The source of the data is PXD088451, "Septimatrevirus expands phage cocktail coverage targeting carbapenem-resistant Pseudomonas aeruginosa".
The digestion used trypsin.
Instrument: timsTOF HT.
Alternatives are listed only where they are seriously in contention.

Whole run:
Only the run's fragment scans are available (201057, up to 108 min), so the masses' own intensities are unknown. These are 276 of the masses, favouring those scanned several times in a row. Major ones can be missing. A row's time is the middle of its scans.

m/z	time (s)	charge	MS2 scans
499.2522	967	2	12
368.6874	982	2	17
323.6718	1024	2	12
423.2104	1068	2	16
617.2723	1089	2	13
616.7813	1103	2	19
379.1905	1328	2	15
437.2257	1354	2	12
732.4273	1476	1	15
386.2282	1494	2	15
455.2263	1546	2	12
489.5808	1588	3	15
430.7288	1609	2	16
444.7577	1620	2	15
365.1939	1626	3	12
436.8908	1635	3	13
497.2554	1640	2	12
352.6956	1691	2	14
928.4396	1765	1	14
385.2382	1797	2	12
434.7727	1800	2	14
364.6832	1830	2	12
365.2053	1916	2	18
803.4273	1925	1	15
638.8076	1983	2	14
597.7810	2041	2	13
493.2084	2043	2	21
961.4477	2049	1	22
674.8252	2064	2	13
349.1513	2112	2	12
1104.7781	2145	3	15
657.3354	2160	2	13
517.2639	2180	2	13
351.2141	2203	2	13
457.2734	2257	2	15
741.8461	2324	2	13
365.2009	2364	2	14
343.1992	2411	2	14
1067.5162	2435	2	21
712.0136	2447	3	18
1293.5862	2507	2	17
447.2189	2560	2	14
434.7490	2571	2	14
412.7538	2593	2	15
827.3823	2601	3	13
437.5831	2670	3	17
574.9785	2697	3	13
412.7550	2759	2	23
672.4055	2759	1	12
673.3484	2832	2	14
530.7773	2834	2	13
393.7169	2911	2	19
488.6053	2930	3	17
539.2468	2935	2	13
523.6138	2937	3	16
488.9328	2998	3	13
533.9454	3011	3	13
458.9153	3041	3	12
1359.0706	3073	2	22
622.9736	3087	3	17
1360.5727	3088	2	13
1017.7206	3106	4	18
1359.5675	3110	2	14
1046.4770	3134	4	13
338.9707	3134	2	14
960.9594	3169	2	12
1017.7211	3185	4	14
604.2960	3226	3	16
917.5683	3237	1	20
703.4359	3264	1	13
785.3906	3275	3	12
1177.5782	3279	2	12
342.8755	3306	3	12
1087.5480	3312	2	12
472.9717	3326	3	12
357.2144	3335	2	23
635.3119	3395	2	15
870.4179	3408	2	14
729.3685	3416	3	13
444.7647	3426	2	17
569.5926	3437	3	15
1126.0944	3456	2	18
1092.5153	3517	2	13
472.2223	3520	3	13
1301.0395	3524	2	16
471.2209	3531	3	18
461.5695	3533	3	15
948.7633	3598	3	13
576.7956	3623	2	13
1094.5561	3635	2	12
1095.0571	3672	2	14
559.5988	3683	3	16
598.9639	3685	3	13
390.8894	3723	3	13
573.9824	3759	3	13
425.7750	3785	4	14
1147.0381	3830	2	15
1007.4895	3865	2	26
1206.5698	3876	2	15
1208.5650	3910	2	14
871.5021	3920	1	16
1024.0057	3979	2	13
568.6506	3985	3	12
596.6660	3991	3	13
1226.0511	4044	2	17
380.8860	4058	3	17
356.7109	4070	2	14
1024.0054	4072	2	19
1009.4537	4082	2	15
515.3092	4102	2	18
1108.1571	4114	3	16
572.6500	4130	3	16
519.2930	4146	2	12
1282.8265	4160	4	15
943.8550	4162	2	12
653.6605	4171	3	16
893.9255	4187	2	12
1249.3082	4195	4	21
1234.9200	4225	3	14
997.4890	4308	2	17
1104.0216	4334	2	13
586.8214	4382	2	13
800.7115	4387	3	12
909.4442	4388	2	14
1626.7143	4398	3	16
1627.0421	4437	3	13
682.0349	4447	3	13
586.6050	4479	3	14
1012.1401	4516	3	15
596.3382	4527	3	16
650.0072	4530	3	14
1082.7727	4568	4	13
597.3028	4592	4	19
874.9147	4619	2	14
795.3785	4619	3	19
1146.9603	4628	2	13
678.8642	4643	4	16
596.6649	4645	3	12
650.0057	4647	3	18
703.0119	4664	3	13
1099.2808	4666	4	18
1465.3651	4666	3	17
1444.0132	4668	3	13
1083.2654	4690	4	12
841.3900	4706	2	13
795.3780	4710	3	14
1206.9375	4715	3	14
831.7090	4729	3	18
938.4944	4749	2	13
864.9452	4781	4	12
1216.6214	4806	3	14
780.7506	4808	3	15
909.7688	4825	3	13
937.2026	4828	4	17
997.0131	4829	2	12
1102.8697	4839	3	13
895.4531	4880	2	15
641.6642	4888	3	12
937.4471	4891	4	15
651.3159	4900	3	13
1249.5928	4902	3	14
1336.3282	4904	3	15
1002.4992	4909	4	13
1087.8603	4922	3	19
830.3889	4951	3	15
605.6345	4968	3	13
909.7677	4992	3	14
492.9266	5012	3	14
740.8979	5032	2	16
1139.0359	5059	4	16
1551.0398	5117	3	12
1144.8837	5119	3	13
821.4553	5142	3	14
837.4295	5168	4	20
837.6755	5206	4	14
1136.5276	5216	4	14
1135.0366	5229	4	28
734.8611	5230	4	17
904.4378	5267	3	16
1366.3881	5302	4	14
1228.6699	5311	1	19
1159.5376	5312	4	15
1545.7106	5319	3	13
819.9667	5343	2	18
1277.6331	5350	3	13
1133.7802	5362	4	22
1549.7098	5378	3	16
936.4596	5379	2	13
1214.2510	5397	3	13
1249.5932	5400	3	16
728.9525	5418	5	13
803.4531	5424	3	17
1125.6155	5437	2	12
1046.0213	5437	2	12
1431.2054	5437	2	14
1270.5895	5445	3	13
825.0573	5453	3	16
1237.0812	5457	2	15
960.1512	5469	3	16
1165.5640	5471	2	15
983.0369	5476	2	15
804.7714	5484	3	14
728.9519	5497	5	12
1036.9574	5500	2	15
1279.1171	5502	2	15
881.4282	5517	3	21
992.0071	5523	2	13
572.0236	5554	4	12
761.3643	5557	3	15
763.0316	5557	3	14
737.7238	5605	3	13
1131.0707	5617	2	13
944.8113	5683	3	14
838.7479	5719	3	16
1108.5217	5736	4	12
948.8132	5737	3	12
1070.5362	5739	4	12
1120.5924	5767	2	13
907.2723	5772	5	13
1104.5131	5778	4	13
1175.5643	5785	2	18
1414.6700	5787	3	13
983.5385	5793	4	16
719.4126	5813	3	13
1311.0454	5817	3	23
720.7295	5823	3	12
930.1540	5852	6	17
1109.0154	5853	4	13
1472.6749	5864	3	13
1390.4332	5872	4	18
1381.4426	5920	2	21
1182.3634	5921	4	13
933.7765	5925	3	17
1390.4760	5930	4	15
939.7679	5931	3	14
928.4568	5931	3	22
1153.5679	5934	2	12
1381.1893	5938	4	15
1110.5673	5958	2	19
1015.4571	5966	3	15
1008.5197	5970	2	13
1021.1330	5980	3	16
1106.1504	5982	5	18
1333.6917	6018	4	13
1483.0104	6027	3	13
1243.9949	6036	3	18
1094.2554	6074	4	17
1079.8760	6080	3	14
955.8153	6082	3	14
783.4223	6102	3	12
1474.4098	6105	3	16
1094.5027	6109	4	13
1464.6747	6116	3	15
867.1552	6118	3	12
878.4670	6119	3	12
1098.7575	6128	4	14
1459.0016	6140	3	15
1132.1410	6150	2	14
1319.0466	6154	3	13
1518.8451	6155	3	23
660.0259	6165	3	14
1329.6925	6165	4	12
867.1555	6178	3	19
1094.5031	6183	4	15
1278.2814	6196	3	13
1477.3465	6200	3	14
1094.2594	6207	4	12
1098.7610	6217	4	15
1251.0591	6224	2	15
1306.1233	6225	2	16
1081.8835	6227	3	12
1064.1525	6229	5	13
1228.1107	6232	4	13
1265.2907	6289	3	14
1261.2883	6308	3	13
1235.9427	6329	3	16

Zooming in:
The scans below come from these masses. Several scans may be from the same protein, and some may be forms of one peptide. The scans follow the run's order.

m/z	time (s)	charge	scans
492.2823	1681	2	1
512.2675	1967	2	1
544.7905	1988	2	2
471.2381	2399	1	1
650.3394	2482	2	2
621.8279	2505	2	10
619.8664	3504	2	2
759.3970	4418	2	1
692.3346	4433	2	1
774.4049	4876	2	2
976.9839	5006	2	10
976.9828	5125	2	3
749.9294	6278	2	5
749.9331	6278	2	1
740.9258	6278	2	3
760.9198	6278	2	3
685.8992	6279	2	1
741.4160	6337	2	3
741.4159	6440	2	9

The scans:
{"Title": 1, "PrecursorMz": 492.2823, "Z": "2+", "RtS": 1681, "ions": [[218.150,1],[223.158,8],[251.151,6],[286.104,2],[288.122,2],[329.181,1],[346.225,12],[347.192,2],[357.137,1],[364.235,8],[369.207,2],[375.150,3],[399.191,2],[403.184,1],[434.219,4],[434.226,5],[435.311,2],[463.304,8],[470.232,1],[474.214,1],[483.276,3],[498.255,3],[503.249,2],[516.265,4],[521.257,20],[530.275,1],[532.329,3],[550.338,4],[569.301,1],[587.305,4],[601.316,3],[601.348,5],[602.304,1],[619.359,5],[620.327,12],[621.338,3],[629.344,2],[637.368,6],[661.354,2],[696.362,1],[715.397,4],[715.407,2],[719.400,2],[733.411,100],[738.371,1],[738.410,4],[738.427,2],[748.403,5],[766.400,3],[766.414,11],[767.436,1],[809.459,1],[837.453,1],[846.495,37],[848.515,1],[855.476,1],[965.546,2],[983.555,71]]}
What it could be:
1) HILVSSEAK (confidence 99%)
Identified fragments: 218.150 is y2, 347.192 is y3, 434.226 is y4, 521.257 is y5, 620.327 is y6, 733.411 is y7, 846.495 is y8, 251.151 is b2, 364.235 is b3, 463.304 is b4, 550.338 is b5, 637.368 is b6, 766.414 is b7, 837.453 is b8, 329.181 is y3-H2O, 503.249 is y5-H2O, 715.397 is y7-H2O, 346.225 is b3-H2O, 532.329 is b5-H2O, 619.359 is b6-H2O, 748.403 is b7-H2O, 223.158 is a2, 435.311 is a4, 809.459 is a8, 483.276 is precursor-H2O++, 983.555 is precursor, 288.122 is int(SEA), 375.150 is int(SSEA), 403.184 is int(VSSE)

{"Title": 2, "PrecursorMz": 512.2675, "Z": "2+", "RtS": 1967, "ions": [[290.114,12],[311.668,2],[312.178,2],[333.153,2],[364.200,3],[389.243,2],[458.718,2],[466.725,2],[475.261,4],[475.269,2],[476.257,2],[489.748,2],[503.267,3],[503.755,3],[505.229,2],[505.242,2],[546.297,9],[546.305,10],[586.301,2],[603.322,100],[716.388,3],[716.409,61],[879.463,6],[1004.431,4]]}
What it could be:
1) GSYLGAQTAR (confidence 99%)
Source protein: Uncharacterized protein (A0A6M4B9V7, Pseudomonas phage Epa15)
Identified fragments: 475.261 is y4, 546.297 is y5, 603.322 is y6, 716.409 is y7, 879.463 is y8, 586.301 is y6-NH3, 290.114 is b3-H2O, 503.267 is precursor-H2O++, 503.755 is precursor-NH3++

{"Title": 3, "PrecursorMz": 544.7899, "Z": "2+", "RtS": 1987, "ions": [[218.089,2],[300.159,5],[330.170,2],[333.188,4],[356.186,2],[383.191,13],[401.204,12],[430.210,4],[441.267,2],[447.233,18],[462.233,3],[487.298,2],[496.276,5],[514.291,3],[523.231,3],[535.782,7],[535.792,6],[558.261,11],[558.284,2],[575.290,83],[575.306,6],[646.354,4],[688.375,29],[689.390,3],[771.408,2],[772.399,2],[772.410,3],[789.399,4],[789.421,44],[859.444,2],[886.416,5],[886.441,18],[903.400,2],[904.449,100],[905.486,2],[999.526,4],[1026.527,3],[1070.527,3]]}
What it could be:
1) AIDTIQNTGR (confidence 99%)
Source protein: Uncharacterized protein (A0A6M4B9V7, Pseudomonas phage Epa15)
Identified fragments: 333.188 is y3, 447.233 is y4, 575.290 is y5, 688.375 is y6, 789.421 is y7, 904.449 is y8, 300.159 is b3, 401.204 is b4, 514.291 is b5, 430.210 is y4-NH3, 558.261 is y5-NH3, 771.408 is y7-H2O, 772.399 is y7-NH3, 886.441 is y8-H2O, 999.526 is y9-H2O, 383.191 is b4-H2O, 496.276 is b5-H2O, 535.782 is precursor-H2O++

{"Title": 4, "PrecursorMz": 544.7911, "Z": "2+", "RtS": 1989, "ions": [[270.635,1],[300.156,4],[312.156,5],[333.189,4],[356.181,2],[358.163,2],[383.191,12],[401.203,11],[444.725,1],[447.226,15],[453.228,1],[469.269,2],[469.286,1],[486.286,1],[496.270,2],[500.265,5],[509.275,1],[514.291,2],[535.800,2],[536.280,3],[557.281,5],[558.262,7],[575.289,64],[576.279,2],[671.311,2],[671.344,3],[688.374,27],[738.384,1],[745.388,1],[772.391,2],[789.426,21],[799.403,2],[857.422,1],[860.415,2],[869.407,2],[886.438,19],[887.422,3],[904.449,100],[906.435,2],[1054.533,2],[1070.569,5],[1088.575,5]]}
The same precursor as scan 3 and at about the same time. The peaks in common include that scan's b4, b5, y3, y4, y5, y6, y7 and y8.
What it could be:
1) AIDTIQNTGR (confidence 99%)
Source protein: Uncharacterized protein (A0A6M4B9V7, Pseudomonas phage Epa15)
Identified fragments: 333.189 is y3, 447.226 is y4, 575.289 is y5, 688.374 is y6, 789.426 is y7, 904.449 is y8, 509.275 is y9++, 300.156 is b3, 401.203 is b4, 514.291 is b5, 557.281 is y5-H2O, 558.262 is y5-NH3, 671.344 is y6-NH3, 772.391 is y7-NH3, 886.438 is y8-H2O, 887.422 is y8-NH3, 500.265 is y9-H2O++, 383.191 is b4-H2O, 738.384 is b7-H2O, 536.280 is precursor-NH3++, 1088.575 is precursor

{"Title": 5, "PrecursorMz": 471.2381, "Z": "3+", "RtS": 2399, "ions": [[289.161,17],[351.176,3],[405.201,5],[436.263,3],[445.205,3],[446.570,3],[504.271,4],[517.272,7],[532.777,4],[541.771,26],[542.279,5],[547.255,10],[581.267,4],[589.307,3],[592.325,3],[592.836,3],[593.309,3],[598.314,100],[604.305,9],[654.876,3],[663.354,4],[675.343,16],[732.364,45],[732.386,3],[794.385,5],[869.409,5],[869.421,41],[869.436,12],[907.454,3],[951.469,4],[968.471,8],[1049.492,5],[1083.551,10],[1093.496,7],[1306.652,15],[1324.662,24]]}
What it could be:
1) SELNVHGASLDNR (confidence 99%)
Identified fragments: 289.161 is y2, 517.272 is y4, 604.305 is y5, 675.343 is y6, 732.364 is y7, 869.421 is y8, 541.771 is y10++, 598.314 is y11++, 1324.662 is y12, 951.469 is y9-NH3, 589.307 is y11-H2O++, 1306.652 is y12-H2O, 351.176 is int(NVH)

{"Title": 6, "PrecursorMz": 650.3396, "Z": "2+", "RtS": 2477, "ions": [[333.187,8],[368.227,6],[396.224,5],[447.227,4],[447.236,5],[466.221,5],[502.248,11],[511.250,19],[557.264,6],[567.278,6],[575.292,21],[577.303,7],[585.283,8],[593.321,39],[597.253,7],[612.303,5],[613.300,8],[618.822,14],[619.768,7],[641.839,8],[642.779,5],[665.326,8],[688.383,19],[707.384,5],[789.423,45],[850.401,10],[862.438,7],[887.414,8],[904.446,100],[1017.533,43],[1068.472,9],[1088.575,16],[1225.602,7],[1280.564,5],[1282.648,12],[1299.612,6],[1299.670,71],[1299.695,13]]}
Relative to scan 4, the neutral mass is about 211.10 Da heavier. The peaks in common include that scan's y3, y4, y5, y6, y7 and y8. Moved by the same mass: that scan's b3 to 511.250 (b5 here), b4 to 612.303 (b6 here).
What it could be:
1) (+57.02)-GPAIDTIQNTGR (confidence 85%)
2) none of these (confidence 15%)
Source protein: Uncharacterized protein (A0A6M4B9V7, Pseudomonas phage Epa15)
Identified fragments: 333.187 is y3, 447.227 is y4, 575.292 is y5, 688.383 is y6, 789.423 is y7, 904.446 is y8, 1017.533 is y9, 1088.575 is y10, 593.321 is y11++, 396.224 is b4, 511.250 is b5, 612.303 is b6, 887.414 is y8-NH3, 707.384 is b7-H2O, 368.227 is a4, 1299.670 is precursor

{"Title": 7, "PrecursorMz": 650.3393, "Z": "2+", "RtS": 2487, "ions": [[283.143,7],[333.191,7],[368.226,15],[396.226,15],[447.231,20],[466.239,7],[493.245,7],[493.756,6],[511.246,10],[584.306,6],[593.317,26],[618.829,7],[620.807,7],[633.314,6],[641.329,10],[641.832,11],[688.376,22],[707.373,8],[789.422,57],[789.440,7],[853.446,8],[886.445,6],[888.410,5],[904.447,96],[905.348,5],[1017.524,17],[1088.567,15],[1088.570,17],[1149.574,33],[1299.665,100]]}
Same precursor as scan 6 and at about the same time. Recurring here: scan 6's y3, y4, y6, y7, y8, y9, y10 and y11++.
What it could be:
1) (+57.02)-GPAIDTIQNTGR (confidence 85%)
2) none of these (confidence 15%)
Source protein: Uncharacterized protein (A0A6M4B9V7, Pseudomonas phage Epa15)
Identified fragments: 333.191 is y3, 447.231 is y4, 688.376 is y6, 789.422 is y7, 904.447 is y8, 1017.524 is y9, 1088.570 is y10, 593.317 is y11++, 283.143 is b3, 396.226 is b4, 511.246 is b5, 853.446 is b8, 886.445 is y8-H2O, 584.306 is y11-H2O++, 493.245 is b5-H2O, 707.373 is b7-H2O, 641.329 is precursor-H2O++, 641.832 is precursor-NH3++, 1299.665 is precursor

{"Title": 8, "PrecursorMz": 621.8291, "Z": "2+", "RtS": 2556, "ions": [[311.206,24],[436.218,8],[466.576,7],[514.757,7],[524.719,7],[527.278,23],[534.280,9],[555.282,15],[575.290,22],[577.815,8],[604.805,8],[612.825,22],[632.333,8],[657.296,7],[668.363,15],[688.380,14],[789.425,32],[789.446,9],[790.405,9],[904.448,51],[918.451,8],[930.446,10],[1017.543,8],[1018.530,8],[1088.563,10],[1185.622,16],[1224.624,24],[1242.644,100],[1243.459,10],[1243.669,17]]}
Against scan 7, the neutral mass is about 57.02 Da lighter. Shared peaks include scan 7's y6, y7, y8, y9 and y10.
What it could be:
1) GPAIDTIQNTGR (confidence 99%)
Source protein: Uncharacterized protein (A0A6M4B9V7, Pseudomonas phage Epa15)
Identified fragments: 575.290 is y5, 688.380 is y6, 789.425 is y7, 904.448 is y8, 1017.543 is y9, 1088.563 is y10, 1185.622 is y11, 555.282 is b6, 668.363 is b7, 436.218 is b5-H2O, 612.825 is precursor-H2O++, 1242.644 is precursor

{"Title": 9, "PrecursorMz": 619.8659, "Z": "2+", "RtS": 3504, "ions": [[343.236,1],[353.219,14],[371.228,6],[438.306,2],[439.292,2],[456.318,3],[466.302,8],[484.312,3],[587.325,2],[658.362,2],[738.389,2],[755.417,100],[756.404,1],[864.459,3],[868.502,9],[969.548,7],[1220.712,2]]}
What it could be:
1) GVLTIPANAVQR (confidence 90%)
Identified fragments: 587.325 is y5, 658.362 is y6, 755.417 is y7, 868.502 is y8, 969.548 is y9, 371.228 is b4, 484.312 is b5, 738.389 is y7-NH3, 353.219 is b4-H2O, 466.302 is b5-H2O, 343.236 is a4, 456.318 is a5

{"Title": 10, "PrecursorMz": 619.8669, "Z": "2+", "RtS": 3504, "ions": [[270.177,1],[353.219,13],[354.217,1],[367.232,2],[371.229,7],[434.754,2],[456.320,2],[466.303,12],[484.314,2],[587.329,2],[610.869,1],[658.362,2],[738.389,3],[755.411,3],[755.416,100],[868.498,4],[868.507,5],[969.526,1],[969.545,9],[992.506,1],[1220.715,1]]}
The same precursor as scan 9 and at about the same time. Shared peaks include that scan's b4, b5, y5, y6, y7, y8 and y9.
What it could be:
1) GVLTIPANAVQR (confidence 90%)
Identified fragments: 587.329 is y5, 658.362 is y6, 755.416 is y7, 868.498 is y8, 434.754 is y8++, 969.545 is y9, 270.177 is b3, 371.229 is b4, 484.314 is b5, 738.389 is y7-NH3, 353.219 is b4-H2O, 466.303 is b5-H2O, 456.320 is a5, 610.869 is precursor-H2O++

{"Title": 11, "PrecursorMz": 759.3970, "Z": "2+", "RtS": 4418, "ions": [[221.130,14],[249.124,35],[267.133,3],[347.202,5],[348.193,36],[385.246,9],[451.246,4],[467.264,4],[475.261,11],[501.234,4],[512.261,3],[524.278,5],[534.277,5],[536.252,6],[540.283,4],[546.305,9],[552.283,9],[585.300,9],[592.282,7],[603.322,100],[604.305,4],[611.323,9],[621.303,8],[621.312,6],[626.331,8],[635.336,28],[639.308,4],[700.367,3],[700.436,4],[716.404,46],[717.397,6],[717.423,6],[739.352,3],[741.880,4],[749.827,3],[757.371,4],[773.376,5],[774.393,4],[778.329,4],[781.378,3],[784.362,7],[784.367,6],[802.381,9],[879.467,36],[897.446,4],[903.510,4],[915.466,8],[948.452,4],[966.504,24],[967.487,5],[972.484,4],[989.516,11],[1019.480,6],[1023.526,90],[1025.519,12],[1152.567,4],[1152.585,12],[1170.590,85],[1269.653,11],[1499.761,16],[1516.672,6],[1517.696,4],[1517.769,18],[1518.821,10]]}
Relative to scan 2, the neutral mass is about 494.26 Da heavier. Shared peaks include that scan's y4, y5, y6, y7 and y8.
What it could be:
1) TFVFGSYLGAQTAR (confidence 99%)
Source protein: Uncharacterized protein (A0A6M4B9V7, Pseudomonas phage Epa15)
Identified fragments: 347.202 is y3, 475.261 is y4, 546.305 is y5, 603.322 is y6, 716.404 is y7, 879.467 is y8, 966.504 is y9, 1023.526 is y10, 512.261 is y10++, 1170.590 is y11, 1269.653 is y12, 635.336 is y12++, 249.124 is b2, 348.193 is b3, 552.283 is b5, 639.308 is b6, 802.381 is b7, 915.466 is b8, 972.484 is b9, 1152.585 is y11-H2O, 626.331 is y12-H2O++, 700.367 is y13-NH3++, 534.277 is b5-H2O, 621.303 is b6-H2O, 784.367 is b7-H2O, 897.446 is b8-H2O, 1025.519 is b10-H2O, 221.130 is a2, 611.323 is a6, 1517.769 is precursor

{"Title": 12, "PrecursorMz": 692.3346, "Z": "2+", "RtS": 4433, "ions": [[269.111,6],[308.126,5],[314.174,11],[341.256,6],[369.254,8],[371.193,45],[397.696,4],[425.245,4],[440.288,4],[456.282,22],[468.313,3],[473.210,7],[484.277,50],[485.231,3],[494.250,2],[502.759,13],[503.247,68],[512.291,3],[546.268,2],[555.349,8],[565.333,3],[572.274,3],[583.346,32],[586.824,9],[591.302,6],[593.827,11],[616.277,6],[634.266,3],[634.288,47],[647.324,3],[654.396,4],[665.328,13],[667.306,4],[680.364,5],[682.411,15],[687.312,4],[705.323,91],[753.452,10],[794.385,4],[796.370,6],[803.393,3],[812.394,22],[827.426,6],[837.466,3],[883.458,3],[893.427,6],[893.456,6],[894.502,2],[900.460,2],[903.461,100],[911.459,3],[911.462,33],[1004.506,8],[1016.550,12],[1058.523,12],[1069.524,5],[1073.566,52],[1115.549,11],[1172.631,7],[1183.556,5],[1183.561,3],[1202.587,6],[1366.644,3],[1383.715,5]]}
What it could be:
1) KGNTYTFVFGSY (confidence 99%)
Source protein: Uncharacterized protein (A0A6M4B9V7, Pseudomonas phage Epa15)
Identified fragments: 269.111 is y2, 473.210 is y4, 572.274 is y5, 665.328 is b6, 812.394 is b7, 911.462 is b8, 1058.523 is b9, 1115.549 is b10, 1202.587 is b11, 308.126 is y3-H2O, 546.268 is b5-H2O, 647.324 is b6-H2O, 794.385 is b7-H2O, 397.696 is b7-H2O++, 893.456 is b8-H2O

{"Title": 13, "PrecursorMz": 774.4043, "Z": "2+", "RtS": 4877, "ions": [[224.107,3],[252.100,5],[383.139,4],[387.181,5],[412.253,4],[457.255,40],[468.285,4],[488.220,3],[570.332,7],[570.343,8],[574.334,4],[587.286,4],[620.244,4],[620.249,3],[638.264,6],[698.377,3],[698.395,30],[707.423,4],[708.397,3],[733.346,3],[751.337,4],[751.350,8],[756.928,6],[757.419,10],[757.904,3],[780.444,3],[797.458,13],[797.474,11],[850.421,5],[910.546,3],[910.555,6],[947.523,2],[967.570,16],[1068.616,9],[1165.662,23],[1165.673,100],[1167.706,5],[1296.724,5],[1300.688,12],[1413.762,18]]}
What it could be: none found

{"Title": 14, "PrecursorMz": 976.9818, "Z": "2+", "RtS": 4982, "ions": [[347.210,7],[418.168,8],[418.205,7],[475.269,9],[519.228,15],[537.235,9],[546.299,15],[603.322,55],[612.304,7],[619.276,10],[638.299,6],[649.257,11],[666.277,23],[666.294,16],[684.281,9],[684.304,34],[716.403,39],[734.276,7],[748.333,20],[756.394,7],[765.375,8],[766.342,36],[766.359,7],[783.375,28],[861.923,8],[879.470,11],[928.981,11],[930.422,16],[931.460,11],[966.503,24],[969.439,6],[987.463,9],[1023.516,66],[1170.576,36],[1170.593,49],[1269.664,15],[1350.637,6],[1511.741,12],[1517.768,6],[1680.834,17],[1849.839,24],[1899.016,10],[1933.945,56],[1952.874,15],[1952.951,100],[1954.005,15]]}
Compared with scan 11, the neutral mass is about 435.17 Da heavier. Shared peaks include that scan's y5, y6, y7, y8, y9, y10, y11 and y12. Shifted by that mass: scan 11's b2 to 684.304 (b6 here), b3 to 783.375 (b7 here), b5 to 987.463 (b9 here), b8 to 1350.637 (b12 here).
What it could be:
1) GNTYTFVFGSYLGAQTAR (confidence 99%)
Source protein: Uncharacterized protein (A0A6M4B9V7, Pseudomonas phage Epa15)
Identified fragments: 347.210 is y3, 475.269 is y4, 546.299 is y5, 603.322 is y6, 716.403 is y7, 879.470 is y8, 966.503 is y9, 1023.516 is y10, 1170.593 is y11, 1269.664 is y12, 1517.768 is y14, 1680.834 is y15, 537.235 is b5, 684.304 is b6, 783.375 is b7, 930.422 is b8, 987.463 is b9, 1350.637 is b12, 418.168 is b4-H2O, 519.228 is b5-H2O, 666.294 is b6-H2O, 766.342 is b7-NH3, 969.439 is b9-H2O, 1952.951 is precursor

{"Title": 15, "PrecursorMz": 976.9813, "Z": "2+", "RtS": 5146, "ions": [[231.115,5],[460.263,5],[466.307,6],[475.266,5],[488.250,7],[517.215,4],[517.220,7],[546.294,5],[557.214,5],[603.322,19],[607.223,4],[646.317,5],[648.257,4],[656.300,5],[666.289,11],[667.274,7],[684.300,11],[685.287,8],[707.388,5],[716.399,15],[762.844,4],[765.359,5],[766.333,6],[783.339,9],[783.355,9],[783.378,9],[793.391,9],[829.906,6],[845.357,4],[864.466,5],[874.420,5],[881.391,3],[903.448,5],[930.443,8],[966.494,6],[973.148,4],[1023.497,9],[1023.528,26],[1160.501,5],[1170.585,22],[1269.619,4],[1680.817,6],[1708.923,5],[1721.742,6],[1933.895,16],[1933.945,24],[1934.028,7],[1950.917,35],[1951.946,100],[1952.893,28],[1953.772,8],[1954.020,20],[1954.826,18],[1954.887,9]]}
The same precursor as scan 14, but 3 min later. Recurring here: that scan's y4, y5, y6, y7, y9, y10, y11 and y15.
What it could be:
1) GNTYTFVFGSYLGAQTAR (confidence 99%)
Source protein: Uncharacterized protein (A0A6M4B9V7, Pseudomonas phage Epa15)
Identified fragments: 475.266 is y4, 546.294 is y5, 603.322 is y6, 716.399 is y7, 966.494 is y9, 1023.528 is y10, 1170.585 is y11, 1680.817 is y15, 684.300 is b6, 783.378 is b7, 930.443 is b8, 666.289 is b6-H2O, 667.274 is b6-NH3, 765.359 is b7-H2O, 766.333 is b7-NH3

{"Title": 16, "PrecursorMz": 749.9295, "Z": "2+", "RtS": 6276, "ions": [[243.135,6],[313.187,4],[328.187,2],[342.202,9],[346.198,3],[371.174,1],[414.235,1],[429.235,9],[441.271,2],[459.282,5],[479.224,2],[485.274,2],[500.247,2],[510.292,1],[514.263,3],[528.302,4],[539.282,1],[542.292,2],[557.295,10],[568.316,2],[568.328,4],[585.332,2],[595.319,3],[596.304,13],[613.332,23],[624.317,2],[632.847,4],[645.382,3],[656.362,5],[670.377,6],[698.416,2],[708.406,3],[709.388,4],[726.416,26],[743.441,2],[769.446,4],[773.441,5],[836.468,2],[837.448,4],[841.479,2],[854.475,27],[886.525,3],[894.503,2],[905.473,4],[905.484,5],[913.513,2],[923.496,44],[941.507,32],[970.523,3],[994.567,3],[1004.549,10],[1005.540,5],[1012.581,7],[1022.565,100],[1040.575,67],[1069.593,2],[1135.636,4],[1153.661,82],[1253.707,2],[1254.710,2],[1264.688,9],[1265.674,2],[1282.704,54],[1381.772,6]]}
What it could be:
1) QAISNVIQSVLEVV (confidence 99%)
Source protein: Uncharacterized protein (A0A6M4B9V7, Pseudomonas phage Epa15)
Identified fragments: 346.198 is y3, 459.282 is y4, 645.382 is y6, 773.441 is y7, 886.525 is y8, 313.187 is b3, 514.263 is b5, 613.332 is b6, 726.416 is b7, 854.475 is b8, 941.507 is b9, 1040.575 is b10, 1153.661 is b11, 1282.704 is b12, 1381.772 is b13, 328.187 is y3-H2O, 441.271 is y4-H2O, 595.319 is b6-H2O, 596.304 is b6-NH3, 708.406 is b7-H2O, 709.388 is b7-NH3, 836.468 is b8-H2O, 837.448 is b8-NH3, 923.496 is b9-H2O, 1022.565 is b10-H2O, 1264.688 is b12-H2O, 1265.674 is b12-NH3, 585.332 is a6, 698.416 is a7, 913.513 is a9, 1012.581 is a10, 1254.710 is a12, 243.135 is int(LE), 342.202 is int(VLE), 414.235 is int(ISNV), 429.235 is int(SVLE)

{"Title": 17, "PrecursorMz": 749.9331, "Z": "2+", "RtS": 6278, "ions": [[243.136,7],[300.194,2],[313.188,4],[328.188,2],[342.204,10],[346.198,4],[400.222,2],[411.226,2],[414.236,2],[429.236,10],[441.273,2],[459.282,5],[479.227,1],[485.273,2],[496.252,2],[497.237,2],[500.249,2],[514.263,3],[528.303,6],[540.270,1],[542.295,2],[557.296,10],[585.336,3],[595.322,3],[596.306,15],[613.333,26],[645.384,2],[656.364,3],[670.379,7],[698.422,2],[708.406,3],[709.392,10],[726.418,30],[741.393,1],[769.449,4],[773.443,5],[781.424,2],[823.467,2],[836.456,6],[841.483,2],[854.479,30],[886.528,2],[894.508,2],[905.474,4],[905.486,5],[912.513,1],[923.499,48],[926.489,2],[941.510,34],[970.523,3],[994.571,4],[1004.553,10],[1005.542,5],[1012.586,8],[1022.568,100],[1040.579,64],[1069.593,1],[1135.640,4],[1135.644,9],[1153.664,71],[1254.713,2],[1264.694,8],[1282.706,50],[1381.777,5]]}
The same precursor as scan 16 and at about the same time. Recurring here: scan 16's b11, b12, b13, y3, y4, y6, y7 and y8.
What it could be:
1) QAISNVIQSVLEVV (confidence 99%)
Source protein: Uncharacterized protein (A0A6M4B9V7, Pseudomonas phage Epa15)
Identified fragments: 346.198 is y3, 459.282 is y4, 645.384 is y6, 773.443 is y7, 886.528 is y8, 313.188 is b3, 400.222 is b4, 514.263 is b5, 613.333 is b6, 726.418 is b7, 854.479 is b8, 941.510 is b9, 1040.579 is b10, 1153.664 is b11, 1282.706 is b12, 1381.777 is b13, 328.188 is y3-H2O, 441.273 is y4-H2O, 496.252 is b5-H2O, 497.237 is b5-NH3, 595.322 is b6-H2O, 596.306 is b6-NH3, 708.406 is b7-H2O, 709.392 is b7-NH3, 923.499 is b9-H2O, 1022.568 is b10-H2O, 1135.644 is b11-H2O, 1264.694 is b12-H2O, 585.336 is a6, 698.422 is a7, 1012.586 is a10, 1254.713 is a12, 243.136 is int(LE), 300.194 is int(SVL), 342.204 is int(VLE), 414.236 is int(ISNV), 429.236 is int(SVLE)

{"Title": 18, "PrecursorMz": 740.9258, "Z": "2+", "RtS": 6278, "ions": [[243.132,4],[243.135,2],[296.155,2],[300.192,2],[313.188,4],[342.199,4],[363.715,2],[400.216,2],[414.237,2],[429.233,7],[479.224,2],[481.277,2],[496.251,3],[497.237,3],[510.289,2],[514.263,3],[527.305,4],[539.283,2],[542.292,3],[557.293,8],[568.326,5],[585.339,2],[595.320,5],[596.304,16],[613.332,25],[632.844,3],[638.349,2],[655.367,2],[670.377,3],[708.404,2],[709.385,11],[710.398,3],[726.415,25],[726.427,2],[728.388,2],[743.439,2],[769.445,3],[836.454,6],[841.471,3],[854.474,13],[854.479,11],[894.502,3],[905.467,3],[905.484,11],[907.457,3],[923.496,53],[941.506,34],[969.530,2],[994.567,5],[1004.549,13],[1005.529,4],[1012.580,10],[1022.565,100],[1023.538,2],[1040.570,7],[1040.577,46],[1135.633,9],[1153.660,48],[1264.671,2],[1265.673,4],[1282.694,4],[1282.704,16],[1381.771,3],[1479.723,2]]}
What it could be: unassigned

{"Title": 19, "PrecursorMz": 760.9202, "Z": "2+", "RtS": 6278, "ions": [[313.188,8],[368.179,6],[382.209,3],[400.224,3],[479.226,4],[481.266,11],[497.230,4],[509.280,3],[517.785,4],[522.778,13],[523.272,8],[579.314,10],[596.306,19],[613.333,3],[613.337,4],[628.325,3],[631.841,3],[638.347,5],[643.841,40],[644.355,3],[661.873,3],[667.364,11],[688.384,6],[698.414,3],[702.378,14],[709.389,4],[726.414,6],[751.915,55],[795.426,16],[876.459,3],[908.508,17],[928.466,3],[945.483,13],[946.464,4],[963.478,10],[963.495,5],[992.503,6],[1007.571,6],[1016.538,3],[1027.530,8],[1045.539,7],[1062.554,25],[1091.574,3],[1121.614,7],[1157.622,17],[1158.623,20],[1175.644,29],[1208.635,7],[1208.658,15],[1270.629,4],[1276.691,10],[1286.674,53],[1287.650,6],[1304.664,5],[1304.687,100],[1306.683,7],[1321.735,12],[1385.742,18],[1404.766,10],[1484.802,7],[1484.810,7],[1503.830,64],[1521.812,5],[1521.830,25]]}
Compared with scan 17, this peptide measures about 21.97 Da heavier. Recurring here: scan 17's b3, b4, b6 and b7. Moved by the same mass: scan 17's b12 to 1304.687, y3 to 368.179, y4 to 481.266, y6 to 667.364, y7 to 795.426.
What it could be:
1) QAISNVIQSVLEVV with a sodium ion in place of a proton (+21.982 Da); the site is not settled (confidence 90%)
Source protein: Uncharacterized protein (A0A6M4B9V7, Pseudomonas phage Epa15)
Identified fragments: 368.179 is y3, 481.266 is y4, 667.364 is y6, 795.426 is y7, 908.508 is y8, 1007.571 is y9, 1121.614 is y10, 1208.658 is y11, 1321.735 is y12, 313.188 is b3, 400.224 is b4, 613.333 is b6, 726.414 is b7, 1304.687 is b12, 382.209 is b4-H2O, 497.230 is b5-NH3, 596.306 is b6-NH3, 709.389 is b7-NH3, 1286.674 is b12-H2O, 1287.650 is b12-NH3, 1385.742 is b13-H2O, 1276.691 is a12, 751.915 is precursor-H2O++

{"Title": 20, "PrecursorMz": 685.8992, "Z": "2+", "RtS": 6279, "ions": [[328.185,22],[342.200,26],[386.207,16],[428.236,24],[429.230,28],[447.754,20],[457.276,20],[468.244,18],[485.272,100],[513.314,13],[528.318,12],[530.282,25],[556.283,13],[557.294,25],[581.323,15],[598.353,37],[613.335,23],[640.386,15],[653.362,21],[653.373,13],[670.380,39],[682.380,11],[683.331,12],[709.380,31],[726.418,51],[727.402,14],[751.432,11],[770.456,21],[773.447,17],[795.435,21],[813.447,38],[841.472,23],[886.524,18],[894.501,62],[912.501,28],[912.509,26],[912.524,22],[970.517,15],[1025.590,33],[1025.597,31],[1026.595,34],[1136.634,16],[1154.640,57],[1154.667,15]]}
Relative to scan 16, the neutral mass is about 128.06 Da lighter. Recurring here: that scan's y7 and y8. Moved by the same mass: that scan's b5 to 386.207 (b4 here), b6 to 485.272 (b5 here), b7 to 598.353 (b6 here), b8 to 726.418 (b7 here), b9 to 813.447 (b8 here).
What it could be:
1) AISNVIQSVLEVV (confidence 99%)
Source protein: Uncharacterized protein (A0A6M4B9V7, Pseudomonas phage Epa15)
Identified fragments: 773.447 is y7, 886.524 is y8, 386.207 is b4, 485.272 is b5, 598.353 is b6, 726.418 is b7, 813.447 is b8, 912.509 is b9, 1025.597 is b10, 1154.640 is b11, 328.185 is y3-H2O, 468.244 is b5-NH3, 581.323 is b6-NH3, 709.380 is b7-NH3, 795.435 is b8-H2O, 894.501 is b9-H2O, 1136.634 is b11-H2O, 457.276 is a5, 342.200 is int(VLE), 1026.595 is b10 isotope

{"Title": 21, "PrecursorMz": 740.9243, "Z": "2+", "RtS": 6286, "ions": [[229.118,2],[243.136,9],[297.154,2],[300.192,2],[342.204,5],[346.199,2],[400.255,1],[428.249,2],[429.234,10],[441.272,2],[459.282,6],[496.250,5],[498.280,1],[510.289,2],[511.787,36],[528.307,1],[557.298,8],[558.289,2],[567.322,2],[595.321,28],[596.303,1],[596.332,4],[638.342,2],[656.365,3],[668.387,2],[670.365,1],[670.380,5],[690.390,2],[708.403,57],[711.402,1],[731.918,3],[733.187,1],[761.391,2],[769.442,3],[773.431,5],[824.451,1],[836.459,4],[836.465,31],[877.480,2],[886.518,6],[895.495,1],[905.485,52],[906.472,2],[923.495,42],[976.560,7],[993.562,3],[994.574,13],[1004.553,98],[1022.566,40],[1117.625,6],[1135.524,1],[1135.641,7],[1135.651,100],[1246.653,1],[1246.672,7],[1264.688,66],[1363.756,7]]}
Compared with scan 16, this peptide measures about 18.01 Da lighter. Recurring here: that scan's y3, y4, y7 and y8. Shifted by that mass: scan 16's b5 to 496.250, b6 to 595.321, b7 to 708.403, b8 to 836.465, b9 to 923.495.
What it could be:
1) QAIS(-18.01)NVIQSVLEVV (confidence 80%)
2) none of these (confidence 20%)
Source protein: Uncharacterized protein (A0A6M4B9V7, Pseudomonas phage Epa15), if the peptide is right
Identified fragments: 346.199 is y3, 459.282 is y4, 773.431 is y7, 886.518 is y8, 496.250 is b5, 595.321 is b6, 708.403 is b7, 836.465 is b8, 923.495 is b9, 1022.566 is b10, 1135.651 is b11, 1264.688 is b12, 1363.756 is b13, 441.272 is y4-H2O, 690.390 is b7-H2O, 905.485 is b9-H2O, 906.472 is b9-NH3, 1004.553 is b10-H2O, 1117.625 is b11-H2O, 1246.672 is b12-H2O, 567.322 is a6, 895.495 is a9, 994.574 is a10, 731.918 is precursor-H2O++, 229.118 is int(EV), 243.136 is int(LE), 297.154 is int(IS(-18.01)N), 300.192 is int(SVL), 342.204 is int(VLE), 428.249 is int(VIQS), 429.234 is int(SVLE)

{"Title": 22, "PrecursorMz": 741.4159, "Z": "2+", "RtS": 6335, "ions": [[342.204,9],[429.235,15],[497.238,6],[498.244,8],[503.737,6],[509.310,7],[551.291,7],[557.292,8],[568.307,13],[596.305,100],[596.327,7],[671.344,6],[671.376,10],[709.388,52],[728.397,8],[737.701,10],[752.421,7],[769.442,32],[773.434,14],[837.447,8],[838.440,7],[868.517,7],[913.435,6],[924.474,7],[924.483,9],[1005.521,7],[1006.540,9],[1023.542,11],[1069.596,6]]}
Relative to scan 16, this peptide measures about 17.03 Da lighter. Shared peaks include that scan's y7. Moved by the same mass: that scan's b5 to 497.238, b6 to 596.305, b7 to 709.388, b8 to 837.447, b9 to 924.483.
What it could be:
1) (-17.03)-QAISNVIQSVLEVV (confidence 90%)
Source protein: Uncharacterized protein (A0A6M4B9V7, Pseudomonas phage Epa15)
Identified fragments: 773.434 is y7, 497.238 is b5, 596.305 is b6, 709.388 is b7, 837.447 is b8, 924.483 is b9, 1023.542 is b10, 868.517 is y8-H2O, 1005.521 is b10-H2O, 1006.540 is b10-NH3, 568.307 is a6, 342.204 is int(VLE), 429.235 is int(SVLE)

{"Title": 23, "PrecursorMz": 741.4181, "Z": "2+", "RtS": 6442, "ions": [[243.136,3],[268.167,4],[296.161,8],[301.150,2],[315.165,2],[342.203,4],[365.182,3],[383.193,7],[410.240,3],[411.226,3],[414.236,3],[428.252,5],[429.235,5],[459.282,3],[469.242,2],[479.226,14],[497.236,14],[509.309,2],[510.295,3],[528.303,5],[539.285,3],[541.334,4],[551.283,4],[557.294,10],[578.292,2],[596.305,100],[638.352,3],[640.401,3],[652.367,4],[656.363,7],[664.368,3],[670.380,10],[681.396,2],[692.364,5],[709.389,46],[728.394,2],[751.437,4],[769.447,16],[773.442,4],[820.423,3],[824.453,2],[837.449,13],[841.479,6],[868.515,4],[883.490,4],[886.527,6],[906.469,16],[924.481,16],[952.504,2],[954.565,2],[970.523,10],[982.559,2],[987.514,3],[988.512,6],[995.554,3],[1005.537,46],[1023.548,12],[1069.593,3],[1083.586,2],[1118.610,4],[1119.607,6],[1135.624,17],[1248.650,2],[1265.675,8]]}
The same precursor as scan 22, but 2 min later. The peaks in common include that scan's b5, b6, b7, b8, b9, b10 and y7.
What it could be:
1) (-17.03)-QAISNVIQSVLEVV (confidence 99%)
Source protein: Uncharacterized protein (A0A6M4B9V7, Pseudomonas phage Epa15)
Identified fragments: 459.282 is y4, 773.442 is y7, 886.527 is y8, 296.161 is b3, 383.193 is b4, 497.236 is b5, 596.305 is b6, 709.389 is b7, 837.449 is b8, 924.481 is b9, 1023.548 is b10, 1265.675 is b12, 868.515 is y8-H2O, 365.182 is b4-H2O, 479.226 is b5-H2O, 578.292 is b6-H2O, 692.364 is b7-NH3, 820.423 is b8-NH3, 906.469 is b9-H2O, 1005.537 is b10-H2O, 1119.607 is b11-NH3, 1248.650 is b12-NH3, 268.167 is a3, 469.242 is a5, 681.396 is a7, 995.554 is a10, 243.136 is int(LE), 301.150 is int(SNV), 315.165 is int(ISN), 342.203 is int(VLE), 414.236 is int(ISNV), 428.252 is int(VIQS), 429.235 is int(SVLE)

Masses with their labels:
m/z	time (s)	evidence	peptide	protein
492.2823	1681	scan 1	HILVSSEAK	-
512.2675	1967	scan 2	GSYLGAQTAR	Uncharacterized protein (A0A6M4B9V7)
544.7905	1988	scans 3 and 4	AIDTIQNTGR	Uncharacterized protein (A0A6M4B9V7)
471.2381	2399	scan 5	SELNVHGASLDNR	-
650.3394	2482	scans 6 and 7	(+57.02)-GPAIDTIQNTGR	Uncharacterized protein (A0A6M4B9V7)
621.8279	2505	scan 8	GPAIDTIQNTGR	Uncharacterized protein (A0A6M4B9V7)
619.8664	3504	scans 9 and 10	GVLTIPANAVQR	-
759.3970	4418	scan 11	TFVFGSYLGAQTAR	Uncharacterized protein (A0A6M4B9V7)
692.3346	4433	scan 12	KGNTYTFVFGSY	Uncharacterized protein (A0A6M4B9V7)
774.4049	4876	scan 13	unknown	-
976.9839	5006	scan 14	GNTYTFVFGSYLGAQTAR	Uncharacterized protein (A0A6M4B9V7)
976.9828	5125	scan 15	GNTYTFVFGSYLGAQTAR	Uncharacterized protein (A0A6M4B9V7)
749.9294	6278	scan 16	QAISNVIQSVLEVV	Uncharacterized protein (A0A6M4B9V7)
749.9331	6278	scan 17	QAISNVIQSVLEVV	Uncharacterized protein (A0A6M4B9V7)
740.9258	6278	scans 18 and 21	QAIS(-18.01)NVIQSVLEVV (uncertain)	Uncharacterized protein (A0A6M4B9V7), if the peptide is right
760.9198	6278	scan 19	QAISNVIQSVLEVV with a sodium ion in place of a proton (+21.982 Da) (unlocalised)	Uncharacterized protein (A0A6M4B9V7)
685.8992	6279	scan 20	AISNVIQSVLEVV	Uncharacterized protein (A0A6M4B9V7)
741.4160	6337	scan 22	(-17.03)-QAISNVIQSVLEVV	Uncharacterized protein (A0A6M4B9V7)
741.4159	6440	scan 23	(-17.03)-QAISNVIQSVLEVV	Uncharacterized protein (A0A6M4B9V7)

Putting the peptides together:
- Scans 2, 3, 4, 6, 7, 8, 11, 12, 14, 15, 16, 17, 19, 20, 22 and 23: 8 peptides of Uncharacterized protein (A0A6M4B9V7, Pseudomonas phage Epa15). These scans cover residues 122-133 and 135-167 of its 167 residues. Scan 21 may belong here too.